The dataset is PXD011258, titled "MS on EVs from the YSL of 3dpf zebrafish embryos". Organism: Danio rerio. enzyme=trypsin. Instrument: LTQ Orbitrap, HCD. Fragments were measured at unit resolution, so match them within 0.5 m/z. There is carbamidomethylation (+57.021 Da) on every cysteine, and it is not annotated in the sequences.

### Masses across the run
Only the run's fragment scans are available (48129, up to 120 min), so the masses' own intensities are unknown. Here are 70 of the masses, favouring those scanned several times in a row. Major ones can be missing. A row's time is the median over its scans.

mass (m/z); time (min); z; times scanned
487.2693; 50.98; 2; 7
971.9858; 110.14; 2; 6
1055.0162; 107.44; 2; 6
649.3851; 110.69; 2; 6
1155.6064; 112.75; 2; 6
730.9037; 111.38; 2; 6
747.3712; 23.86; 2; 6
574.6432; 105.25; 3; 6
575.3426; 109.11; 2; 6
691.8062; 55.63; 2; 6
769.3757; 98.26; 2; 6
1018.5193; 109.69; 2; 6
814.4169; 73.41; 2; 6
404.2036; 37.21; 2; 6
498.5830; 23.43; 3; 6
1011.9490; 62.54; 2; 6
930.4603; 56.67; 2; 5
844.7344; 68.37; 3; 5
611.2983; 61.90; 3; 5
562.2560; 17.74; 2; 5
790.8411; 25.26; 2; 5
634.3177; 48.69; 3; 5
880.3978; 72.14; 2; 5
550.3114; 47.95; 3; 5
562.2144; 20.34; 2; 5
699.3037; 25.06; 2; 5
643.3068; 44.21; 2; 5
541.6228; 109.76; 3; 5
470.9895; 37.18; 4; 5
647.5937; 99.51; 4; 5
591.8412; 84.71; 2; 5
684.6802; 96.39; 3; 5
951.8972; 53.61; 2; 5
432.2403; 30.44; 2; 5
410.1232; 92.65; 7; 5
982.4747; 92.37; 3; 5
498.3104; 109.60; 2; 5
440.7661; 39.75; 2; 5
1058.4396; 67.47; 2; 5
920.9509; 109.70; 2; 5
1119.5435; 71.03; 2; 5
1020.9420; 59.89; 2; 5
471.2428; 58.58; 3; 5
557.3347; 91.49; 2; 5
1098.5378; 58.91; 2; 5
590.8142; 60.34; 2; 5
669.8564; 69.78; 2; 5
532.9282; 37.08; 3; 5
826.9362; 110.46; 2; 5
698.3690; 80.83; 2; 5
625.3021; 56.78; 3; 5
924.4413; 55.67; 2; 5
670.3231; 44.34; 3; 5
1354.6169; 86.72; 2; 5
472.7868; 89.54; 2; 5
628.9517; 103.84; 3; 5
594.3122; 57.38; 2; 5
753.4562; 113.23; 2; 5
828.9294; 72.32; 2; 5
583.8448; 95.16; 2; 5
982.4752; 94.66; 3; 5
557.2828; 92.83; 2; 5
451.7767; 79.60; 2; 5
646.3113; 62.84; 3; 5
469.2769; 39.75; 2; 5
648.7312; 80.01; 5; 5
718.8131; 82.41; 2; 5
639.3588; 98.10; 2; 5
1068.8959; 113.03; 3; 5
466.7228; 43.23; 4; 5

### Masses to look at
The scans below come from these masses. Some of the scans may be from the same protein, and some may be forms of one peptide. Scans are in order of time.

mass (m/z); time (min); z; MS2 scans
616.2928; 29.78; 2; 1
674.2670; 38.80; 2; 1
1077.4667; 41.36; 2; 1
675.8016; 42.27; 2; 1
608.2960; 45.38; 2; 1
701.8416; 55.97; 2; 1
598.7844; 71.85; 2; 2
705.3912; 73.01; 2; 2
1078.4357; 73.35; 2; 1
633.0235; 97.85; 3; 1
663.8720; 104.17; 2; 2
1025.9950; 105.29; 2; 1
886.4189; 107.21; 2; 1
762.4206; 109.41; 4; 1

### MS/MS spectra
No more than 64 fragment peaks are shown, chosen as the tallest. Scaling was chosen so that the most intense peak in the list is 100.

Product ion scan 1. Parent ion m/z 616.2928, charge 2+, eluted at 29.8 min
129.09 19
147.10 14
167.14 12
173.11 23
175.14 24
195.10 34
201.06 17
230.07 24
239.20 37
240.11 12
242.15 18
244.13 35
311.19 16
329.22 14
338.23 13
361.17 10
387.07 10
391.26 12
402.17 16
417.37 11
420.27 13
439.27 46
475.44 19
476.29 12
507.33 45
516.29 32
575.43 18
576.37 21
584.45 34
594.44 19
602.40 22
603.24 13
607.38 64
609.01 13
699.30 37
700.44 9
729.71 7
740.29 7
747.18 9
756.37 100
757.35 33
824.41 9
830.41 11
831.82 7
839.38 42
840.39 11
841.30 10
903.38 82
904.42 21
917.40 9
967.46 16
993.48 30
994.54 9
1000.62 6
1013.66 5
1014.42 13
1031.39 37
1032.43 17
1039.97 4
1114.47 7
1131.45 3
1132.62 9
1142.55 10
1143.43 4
Proposed peptide: VTQM(+15.99)GPYTYR, probability 99%
From: Lysosome membrane protein 2a (scarb2a, Q8JGR8)
Explained peaks: 175.14 y1+ | 338.23 y2+ | 439.27 y3+ | 602.40 y4+ | 699.30 y5+ | 756.37 y6+ | 903.38 y7+ | 1031.39 y8+ | 516.29 y8++ | 1132.62 y9+ | 201.06 b2+ | 329.22 b3+ | 1014.42 y8-NH3+ | 1114.47 y9-H2O+ | 311.19 b3-H2O+ | 173.11 a2+ | 607.38 precursor-H2O++ | 700.44 y5+ 13C | 757.35 y6+ 13C | 904.42 y7+ 13C | 1032.43 y8+ 13C

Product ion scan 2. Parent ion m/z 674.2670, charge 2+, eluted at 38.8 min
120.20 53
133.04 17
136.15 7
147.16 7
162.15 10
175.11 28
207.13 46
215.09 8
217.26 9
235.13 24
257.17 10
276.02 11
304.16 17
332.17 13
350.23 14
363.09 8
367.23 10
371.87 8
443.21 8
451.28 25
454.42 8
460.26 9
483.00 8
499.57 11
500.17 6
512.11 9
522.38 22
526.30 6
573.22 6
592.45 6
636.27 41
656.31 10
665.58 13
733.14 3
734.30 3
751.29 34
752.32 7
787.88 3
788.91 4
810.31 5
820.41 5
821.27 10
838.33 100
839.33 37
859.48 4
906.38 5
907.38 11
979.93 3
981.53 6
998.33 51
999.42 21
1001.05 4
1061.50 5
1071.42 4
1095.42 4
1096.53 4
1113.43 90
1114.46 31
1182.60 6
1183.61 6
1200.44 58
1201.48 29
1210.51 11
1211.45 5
Proposed peptide: FSDCSDNAFER, probability 99%
From: Uncharacterized protein LOC570656 precursor (adam9b, A9JSX7)
Explained peaks: 175.11 y1+ | 304.16 y2+ | 451.28 y3+ | 522.38 y4+ | 636.27 y5+ | 751.29 y6+ | 838.33 y7+ | 998.33 y8+ | 499.57 y8++ | 1113.43 y9+ | 1200.44 y10+ | 235.13 b2+ | 350.23 b3+ | 734.30 y6-NH3+ | 367.23 y6-H2O++ | 820.41 y7-H2O+ | 821.27 y7-NH3+ | 1095.42 y9-H2O+ | 332.17 b3-H2O+ | 207.13 a2+ | 665.58 precursor-H2O++ | 752.32 y6+ 13C | 839.33 y7+ 13C | 999.42 y8+ 13C | 1096.53 y9-H2O+ 13C | 1114.46 y9+ 13C | 1201.48 y10+ 13C

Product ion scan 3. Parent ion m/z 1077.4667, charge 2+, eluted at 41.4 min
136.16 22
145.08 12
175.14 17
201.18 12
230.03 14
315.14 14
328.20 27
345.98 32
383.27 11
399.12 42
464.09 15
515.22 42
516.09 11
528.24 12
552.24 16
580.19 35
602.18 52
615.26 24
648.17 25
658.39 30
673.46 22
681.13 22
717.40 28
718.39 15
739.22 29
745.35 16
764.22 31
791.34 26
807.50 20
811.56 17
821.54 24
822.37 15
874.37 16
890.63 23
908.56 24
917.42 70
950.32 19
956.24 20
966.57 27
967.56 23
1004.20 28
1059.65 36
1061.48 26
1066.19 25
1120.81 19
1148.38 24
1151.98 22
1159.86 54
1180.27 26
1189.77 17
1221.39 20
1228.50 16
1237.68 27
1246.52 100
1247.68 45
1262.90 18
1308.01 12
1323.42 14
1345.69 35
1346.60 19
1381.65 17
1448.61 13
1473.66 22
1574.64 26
Proposed peptide: DETAYTQVSNQAEDSPENR, probability 99%
From: Lysosome membrane protein 2a (scarb2a, Q8JGR8)
Explained peaks: 175.14 y1+ | 515.22 y4+ | 602.18 y5+ | 717.40 y6+ | 917.42 y8+ | 1159.86 y10+ | 1246.52 y11+ | 1345.69 y12+ | 673.46 y12++ | 1473.66 y13+ | 1574.64 y14+ | 345.98 b3+ | 580.19 b5+ | 681.13 b6+ | 908.56 b8+ | 1237.68 b11+ | 1228.50 y11-H2O+ | 328.20 b3-H2O+ | 399.12 b4-H2O+ | 791.34 b7-H2O+ | 552.24 a5+ | 136.16 imm(Y) | 516.09 y4+ 13C | 718.39 y6+ 13C | 1247.68 y11+ 13C | 1346.60 y12+ 13C

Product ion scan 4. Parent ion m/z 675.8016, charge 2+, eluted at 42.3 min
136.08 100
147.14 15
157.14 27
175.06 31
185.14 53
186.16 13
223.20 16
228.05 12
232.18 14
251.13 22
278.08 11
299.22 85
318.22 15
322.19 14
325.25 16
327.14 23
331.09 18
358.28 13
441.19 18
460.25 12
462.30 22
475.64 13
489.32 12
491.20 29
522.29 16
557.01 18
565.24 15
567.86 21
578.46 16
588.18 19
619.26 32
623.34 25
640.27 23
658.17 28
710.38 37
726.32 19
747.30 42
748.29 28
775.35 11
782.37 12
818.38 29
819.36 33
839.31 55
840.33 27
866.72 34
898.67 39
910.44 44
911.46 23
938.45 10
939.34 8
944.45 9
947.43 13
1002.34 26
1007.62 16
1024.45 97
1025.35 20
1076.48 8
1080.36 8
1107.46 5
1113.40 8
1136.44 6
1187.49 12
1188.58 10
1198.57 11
Proposed peptide: YYNAESYEVGR, probability 99%
From: ATP-binding cassette sub-family B member 6 (abcb6a, F1QCK2)
Explained peaks: 175.06 y1+ | 232.18 y2+ | 331.09 y3+ | 460.25 y4+ | 623.34 y5+ | 710.38 y6+ | 839.31 y7+ | 910.44 y8+ | 1024.45 y9+ | 1187.49 y10+ | 327.14 b2+ | 441.19 b3+ | 157.14 y1-H2O+ | 1002.34 b8-H2O+ | 299.22 a2+ | 840.33 y7+ 13C | 911.46 y8+ 13C | 1025.35 y9+ 13C | 1188.58 y10+ 13C

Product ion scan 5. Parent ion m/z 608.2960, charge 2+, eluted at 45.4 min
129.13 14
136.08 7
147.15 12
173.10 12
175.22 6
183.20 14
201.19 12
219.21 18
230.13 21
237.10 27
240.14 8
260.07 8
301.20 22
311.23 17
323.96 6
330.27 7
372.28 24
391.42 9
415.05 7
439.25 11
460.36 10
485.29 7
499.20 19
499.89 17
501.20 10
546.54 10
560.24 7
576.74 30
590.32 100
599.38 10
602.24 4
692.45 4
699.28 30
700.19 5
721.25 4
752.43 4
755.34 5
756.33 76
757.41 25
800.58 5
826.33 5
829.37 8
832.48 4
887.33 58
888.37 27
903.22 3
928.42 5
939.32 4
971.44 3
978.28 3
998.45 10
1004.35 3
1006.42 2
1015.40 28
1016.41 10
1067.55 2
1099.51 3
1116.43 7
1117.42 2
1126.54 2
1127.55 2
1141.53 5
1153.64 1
Against scan 1, the neutral mass is about 15.99 Da lighter. Recurring here: that scan's b2+, y1+, y3+, y4+, y5+ and y6+. Moved by the same mass: scan 1's y7+ to 887.33, y8+ to 1015.40, y9+ to 1116.43.
Proposed peptide: VTQMGPYTYR, probability 99%
From: Lysosome membrane protein 2a (scarb2a, Q8JGR8)
Explained peaks: 175.22 y1+ | 439.25 y3+ | 602.24 y4+ | 699.28 y5+ | 756.33 y6+ | 887.33 y7+ | 1015.40 y8+ | 1116.43 y9+ | 201.19 b2+ | 460.36 b4+ | 998.45 y8-NH3+ | 1099.51 y9-NH3+ | 183.20 b2-H2O+ | 311.23 b3-H2O+ | 499.20 b5-H2O+ | 173.10 a2+ | 301.20 a3+ | 599.38 precursor-H2O++ | 136.08 imm(Y) | 700.19 y5+ 13C | 757.41 y6+ 13C | 888.37 y7+ 13C | 1016.41 y8+ 13C | 1117.42 y9+ 13C

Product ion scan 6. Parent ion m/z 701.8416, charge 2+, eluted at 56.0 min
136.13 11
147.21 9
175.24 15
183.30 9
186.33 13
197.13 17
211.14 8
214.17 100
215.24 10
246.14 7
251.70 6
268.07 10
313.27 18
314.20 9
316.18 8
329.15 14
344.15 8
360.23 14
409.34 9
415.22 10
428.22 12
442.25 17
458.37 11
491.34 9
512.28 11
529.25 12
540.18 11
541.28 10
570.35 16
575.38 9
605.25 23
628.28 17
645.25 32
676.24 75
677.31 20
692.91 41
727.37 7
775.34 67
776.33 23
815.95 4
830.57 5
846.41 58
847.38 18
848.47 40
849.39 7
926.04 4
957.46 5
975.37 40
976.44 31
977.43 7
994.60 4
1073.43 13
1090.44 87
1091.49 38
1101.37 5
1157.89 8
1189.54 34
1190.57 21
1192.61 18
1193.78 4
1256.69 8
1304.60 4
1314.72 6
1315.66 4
Proposed peptide: VNVDEAVANMGQR, probability 99%
From: Si:ch211-286o17.1 (si:ch211-286o17.1, A0A0R4IT40)
Explained peaks: 175.24 y1+ | 360.23 y3+ | 491.34 y4+ | 605.25 y5+ | 676.24 y6+ | 775.34 y7+ | 846.41 y8+ | 975.37 y9+ | 1090.44 y10+ | 1189.54 y11+ | 214.17 b2+ | 313.27 b3+ | 428.22 b4+ | 628.28 b6+ | 727.37 b7+ | 957.46 y9-H2O+ | 1073.43 y10-NH3+ | 197.13 b2-NH3+ | 540.18 b5-NH3+ | 529.25 a5+ | 692.91 precursor-H2O++ | 677.31 y6+ 13C | 776.33 y7+ 13C | 847.38 y8+ 13C | 976.44 y9+ 13C | 1091.49 y10+ 13C | 1190.57 y11+ 13C

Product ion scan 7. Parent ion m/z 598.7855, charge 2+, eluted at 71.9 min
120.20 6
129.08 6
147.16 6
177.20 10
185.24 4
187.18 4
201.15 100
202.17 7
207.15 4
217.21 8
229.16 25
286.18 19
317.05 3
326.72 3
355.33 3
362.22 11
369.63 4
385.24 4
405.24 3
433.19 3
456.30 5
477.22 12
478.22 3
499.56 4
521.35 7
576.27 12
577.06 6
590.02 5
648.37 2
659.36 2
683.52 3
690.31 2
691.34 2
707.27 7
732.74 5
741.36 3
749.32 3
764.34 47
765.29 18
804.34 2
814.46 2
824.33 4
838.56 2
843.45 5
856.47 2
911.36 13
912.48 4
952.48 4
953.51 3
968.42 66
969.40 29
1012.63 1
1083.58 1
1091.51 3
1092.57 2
Proposed peptide: DIGFGMVDSQK, probability 99%
From: Calsequestrin (casq2, Q6DI16)
Explained peaks: 147.16 y1+ | 362.22 y3+ | 477.22 y4+ | 576.27 y5+ | 707.27 y6+ | 764.34 y7+ | 911.36 y8+ | 456.30 y8++ | 968.42 y9+ | 229.16 b2+ | 286.18 b3+ | 433.19 b4+ | 129.08 y1-H2O+ | 690.31 y6-NH3+ | 201.15 a2+ | 405.24 a4+ | 120.20 imm(F) | 478.22 y4+ 13C | 765.29 y7+ 13C | 912.48 y8+ 13C | 969.40 y9+ 13C

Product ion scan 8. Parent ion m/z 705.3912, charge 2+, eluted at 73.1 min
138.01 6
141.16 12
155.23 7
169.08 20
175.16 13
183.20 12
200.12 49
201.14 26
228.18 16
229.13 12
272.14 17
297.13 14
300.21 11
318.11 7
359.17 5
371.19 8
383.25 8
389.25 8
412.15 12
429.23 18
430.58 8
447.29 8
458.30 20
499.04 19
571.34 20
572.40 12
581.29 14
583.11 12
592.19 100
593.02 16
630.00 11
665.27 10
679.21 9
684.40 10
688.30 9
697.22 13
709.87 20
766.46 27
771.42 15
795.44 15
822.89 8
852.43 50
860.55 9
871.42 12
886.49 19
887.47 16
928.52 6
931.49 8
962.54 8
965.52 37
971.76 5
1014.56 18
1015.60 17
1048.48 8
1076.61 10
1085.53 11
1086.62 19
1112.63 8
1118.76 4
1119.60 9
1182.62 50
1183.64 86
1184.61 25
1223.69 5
Proposed peptide: NIPAQDSIISVPR, probability 99%
From: Uncharacterized protein LOC570656 precursor (adam9b, A9JSX7)
Explained peaks: 175.16 y1+ | 272.14 y2+ | 371.19 y3+ | 458.30 y4+ | 571.34 y5+ | 684.40 y6+ | 771.42 y7+ | 886.49 y8+ | 1014.56 y9+ | 1085.53 y10+ | 1182.62 y11+ | 592.19 y11++ | 228.18 b2+ | 200.12 a2+ | 297.13 a3+

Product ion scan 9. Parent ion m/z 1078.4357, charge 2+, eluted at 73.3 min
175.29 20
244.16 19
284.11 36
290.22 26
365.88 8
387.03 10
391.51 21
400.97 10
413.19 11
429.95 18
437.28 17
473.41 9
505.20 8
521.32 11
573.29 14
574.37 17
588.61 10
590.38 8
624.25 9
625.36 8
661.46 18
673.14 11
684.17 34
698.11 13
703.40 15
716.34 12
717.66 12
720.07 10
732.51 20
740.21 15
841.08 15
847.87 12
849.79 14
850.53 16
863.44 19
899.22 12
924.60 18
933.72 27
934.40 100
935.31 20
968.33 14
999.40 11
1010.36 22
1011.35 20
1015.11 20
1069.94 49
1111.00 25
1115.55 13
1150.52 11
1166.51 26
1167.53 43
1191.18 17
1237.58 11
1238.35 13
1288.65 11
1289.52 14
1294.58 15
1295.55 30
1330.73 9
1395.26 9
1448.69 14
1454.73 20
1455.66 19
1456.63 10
Proposed peptide: ECPADECGAGVFMASHFDR, probability 99%
From: Ubiquitin-ribosomal protein eS31 fusion protein (rps27a, Q7SXA3)
Explained peaks: 175.29 y1+ | 437.28 y3+ | 574.37 y4+ | 661.46 y5+ | 732.51 y6+ | 863.44 y7+ | 1010.36 y8+ | 1166.51 y10+ | 1237.58 y11+ | 1294.58 y12+ | 1454.73 y13+ | 387.03 b3+ | 573.29 b5+ | 684.17 b6-H2O+ | 290.22 y2+ or b2+ | 1455.66 y13+ 13C

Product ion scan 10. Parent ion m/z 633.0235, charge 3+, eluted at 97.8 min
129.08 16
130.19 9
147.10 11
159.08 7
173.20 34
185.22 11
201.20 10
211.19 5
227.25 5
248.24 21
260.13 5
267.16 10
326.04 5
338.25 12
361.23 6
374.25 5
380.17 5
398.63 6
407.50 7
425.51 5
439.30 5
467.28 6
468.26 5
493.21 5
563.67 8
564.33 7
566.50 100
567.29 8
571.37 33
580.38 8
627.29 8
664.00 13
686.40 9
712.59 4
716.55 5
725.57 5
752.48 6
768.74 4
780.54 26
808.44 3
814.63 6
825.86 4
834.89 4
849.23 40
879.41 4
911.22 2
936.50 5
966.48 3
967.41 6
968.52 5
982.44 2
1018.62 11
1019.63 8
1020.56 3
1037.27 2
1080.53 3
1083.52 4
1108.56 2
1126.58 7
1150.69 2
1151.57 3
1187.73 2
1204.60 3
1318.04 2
Proposed peptide: TVHEILWGFKDPLLTK, probability 99%
From: Lysosome membrane protein 2a (scarb2a, Q8JGR8)
Explained peaks: 147.10 y1+ | 248.24 y2+ | 361.23 y3+ | 571.37 y5+ | 686.40 y6+ | 814.63 y7+ | 1018.62 y9+ | 1204.60 y10+ | 780.54 y13++ | 849.23 y14++ | 566.50 y14+++ | 201.20 b2+ | 338.25 b3+ | 467.28 b4+ | 580.38 b5+ | 879.41 b7+ | 936.50 b8+ | 1083.52 b9+ | 664.00 b11++ | 712.59 b12++ | 129.08 y1-H2O+ | 1187.73 y10-NH3+ | 173.20 a2+ | 627.29 precursor-H2O+++ | 159.08 imm(W) | 1019.63 y9+ 13C

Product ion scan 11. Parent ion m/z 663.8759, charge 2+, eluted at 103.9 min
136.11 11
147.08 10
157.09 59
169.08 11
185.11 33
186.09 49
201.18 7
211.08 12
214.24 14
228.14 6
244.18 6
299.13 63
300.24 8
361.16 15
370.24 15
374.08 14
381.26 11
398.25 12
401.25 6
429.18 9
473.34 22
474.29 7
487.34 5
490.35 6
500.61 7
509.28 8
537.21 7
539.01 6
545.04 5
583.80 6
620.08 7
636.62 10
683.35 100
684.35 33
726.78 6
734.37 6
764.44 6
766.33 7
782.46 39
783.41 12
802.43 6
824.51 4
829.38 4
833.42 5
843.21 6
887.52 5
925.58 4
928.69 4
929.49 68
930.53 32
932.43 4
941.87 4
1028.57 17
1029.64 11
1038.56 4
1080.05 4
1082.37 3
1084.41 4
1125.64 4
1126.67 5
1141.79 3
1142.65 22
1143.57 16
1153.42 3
Proposed peptide: AINVFVPIYYK, probability 99%
From: ATP-binding cassette sub-family B member 6 (abcb6a, F1QCK2)
Explained peaks: 147.08 y1+ | 473.34 y3+ | 683.35 y5+ | 782.46 y6+ | 929.49 y7+ | 1028.57 y8+ | 1142.65 y9+ | 185.11 b2+ | 299.13 b3+ | 398.25 b4+ | 764.44 y6-H2O+ | 1125.64 y9-NH3+ | 381.26 b4-NH3+ | 157.09 a2+ | 370.24 a4+ | 136.11 imm(Y) | 474.29 y3+ 13C | 684.35 y5+ 13C | 783.41 y6+ 13C | 930.53 y7+ 13C | 1029.64 y8+ 13C | 1143.57 y9+ 13C

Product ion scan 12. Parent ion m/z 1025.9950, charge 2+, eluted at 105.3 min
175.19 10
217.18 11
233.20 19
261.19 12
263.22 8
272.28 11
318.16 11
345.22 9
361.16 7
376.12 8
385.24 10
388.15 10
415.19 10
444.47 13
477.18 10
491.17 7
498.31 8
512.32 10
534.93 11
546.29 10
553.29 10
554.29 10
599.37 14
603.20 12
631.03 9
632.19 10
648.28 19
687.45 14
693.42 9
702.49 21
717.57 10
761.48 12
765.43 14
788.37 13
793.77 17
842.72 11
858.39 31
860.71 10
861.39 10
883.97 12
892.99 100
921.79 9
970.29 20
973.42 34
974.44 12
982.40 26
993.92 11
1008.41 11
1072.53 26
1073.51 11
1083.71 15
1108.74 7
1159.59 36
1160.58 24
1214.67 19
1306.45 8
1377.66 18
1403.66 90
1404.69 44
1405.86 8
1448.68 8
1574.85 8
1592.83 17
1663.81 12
Proposed peptide: IFDTGNPFSVDGNAGDVLGR, probability 99%
From: Uncharacterized protein LOC570656 precursor (adam9b, A9JSX7)
Explained peaks: 175.19 y1+ | 345.22 y3+ | 687.45 y7+ | 858.39 y9+ | 973.42 y10+ | 1072.53 y11+ | 1159.59 y12+ | 1403.66 y14+ | 702.49 y14++ | 1574.85 y16+ | 788.37 y16++ | 261.19 b2+ | 376.12 b3+ | 477.18 b4+ | 648.28 b6+ | 599.37 y6-NH3+ | 233.20 a2+ | 974.44 y10+ 13C | 1073.51 y11+ 13C | 1160.58 y12+ 13C | 1404.69 y14+ 13C

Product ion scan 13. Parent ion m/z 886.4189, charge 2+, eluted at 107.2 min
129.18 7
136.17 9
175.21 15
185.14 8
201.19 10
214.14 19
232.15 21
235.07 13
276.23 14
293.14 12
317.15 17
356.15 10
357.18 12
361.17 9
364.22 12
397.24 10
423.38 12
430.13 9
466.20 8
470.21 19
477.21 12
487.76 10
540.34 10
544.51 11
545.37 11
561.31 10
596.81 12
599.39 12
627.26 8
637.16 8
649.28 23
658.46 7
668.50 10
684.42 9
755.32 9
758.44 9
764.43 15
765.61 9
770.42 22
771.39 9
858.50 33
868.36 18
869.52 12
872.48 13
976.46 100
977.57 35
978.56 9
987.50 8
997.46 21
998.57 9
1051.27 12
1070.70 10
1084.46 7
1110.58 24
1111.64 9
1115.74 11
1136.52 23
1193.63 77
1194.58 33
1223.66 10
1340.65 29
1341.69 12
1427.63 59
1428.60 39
Proposed peptide: SSGISFGCPDDLLFTR, probability 99%
From: Laminin subunit alpha-5 isoform X1 (lama5, A0AC58IIP2)
Explained peaks: 276.23 y2+ | 423.38 y3+ | 649.28 y5+ | 764.43 y6+ | 976.46 y8+ | 1136.52 y9+ | 1193.63 y10+ | 1340.65 y11+ | 1427.63 y12+ | 232.15 b3+ | 214.14 b3-H2O+ | 561.31 b6-H2O+ | 317.15 a4+ | 175.21 y1+ or b2+ | 765.61 y6+ 13C | 977.57 y8+ 13C | 1194.58 y10+ 13C | 1341.69 y11+ 13C | 1428.60 y12+ 13C

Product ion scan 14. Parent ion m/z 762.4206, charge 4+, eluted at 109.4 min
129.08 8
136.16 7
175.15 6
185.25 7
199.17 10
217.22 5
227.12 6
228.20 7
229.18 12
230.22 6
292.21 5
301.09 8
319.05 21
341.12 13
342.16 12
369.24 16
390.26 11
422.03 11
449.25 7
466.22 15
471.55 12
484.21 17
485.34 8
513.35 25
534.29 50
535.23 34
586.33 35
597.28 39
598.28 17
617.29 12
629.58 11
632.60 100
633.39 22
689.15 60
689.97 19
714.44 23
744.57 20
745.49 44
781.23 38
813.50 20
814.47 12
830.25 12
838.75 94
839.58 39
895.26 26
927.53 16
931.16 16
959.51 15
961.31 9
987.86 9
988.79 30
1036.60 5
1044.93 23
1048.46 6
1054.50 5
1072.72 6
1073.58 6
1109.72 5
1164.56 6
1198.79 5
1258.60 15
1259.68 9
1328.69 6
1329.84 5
Proposed peptide: KEGNASGTTLLDALDAILPPSRPTDKPLR, probability 90%
From: Elongation factor 1-alpha (eef1a, Q92005)
Explained peaks: 175.15 y1+ | 513.35 y4+ | 632.60 y11++ | 689.15 y12++ | 781.23 y14++ | 838.75 y15++ | 895.26 y16++ | 597.28 y16+++ | 987.86 y18++ | 1044.93 y19++ | 959.51 b10+ | 1072.72 b11+ | 1258.60 b13+ | 1054.50 b11-H2O+ | 745.49 b8+ or y13++ | 1259.68 b13+ 13C

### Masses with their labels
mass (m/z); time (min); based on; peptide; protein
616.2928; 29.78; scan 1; VTQM(+15.99)GPYTYR; scarb2a
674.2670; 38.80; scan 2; FSDCSDNAFER; adam9b
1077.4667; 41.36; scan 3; DETAYTQVSNQAEDSPENR; scarb2a
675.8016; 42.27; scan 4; YYNAESYEVGR; abcb6a
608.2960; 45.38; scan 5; VTQMGPYTYR; scarb2a
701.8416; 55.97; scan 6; VNVDEAVANMGQR; si:ch211-286o17.1
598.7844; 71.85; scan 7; DIGFGMVDSQK; casq2
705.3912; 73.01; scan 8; NIPAQDSIISVPR; adam9b
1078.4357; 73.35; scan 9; ECPADECGAGVFMASHFDR; rps27a
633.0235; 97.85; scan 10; TVHEILWGFKDPLLTK; scarb2a
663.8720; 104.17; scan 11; AINVFVPIYYK; abcb6a
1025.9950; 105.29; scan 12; IFDTGNPFSVDGNAGDVLGR; adam9b
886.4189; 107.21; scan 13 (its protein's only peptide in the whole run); SSGISFGCPDDLLFTR; lama5 (rests on one peptide)
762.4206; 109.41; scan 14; KEGNASGTTLLDALDAILPPSRPTDKPLR; eef1a

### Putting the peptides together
- Scans 1, 3, 5 and 10: 3 peptides of Lysosome membrane protein 2a (scarb2a, Q8JGR8). These scans cover residues 86-95, 177-192 and 492-510 of its 531 residues.
- Scans 2, 8 and 12: 3 peptides of Uncharacterized protein LOC570656 precursor (adam9b, A9JSX7). These scans cover residues 255-274, 371-381 and 393-405 of its 801 residues.
- Scans 4 and 11: 2 peptides of ATP-binding cassette sub-family B member 6 (abcb6a, F1QCK2). These scans cover residues 269-279 and 457-467 of its 851 residues.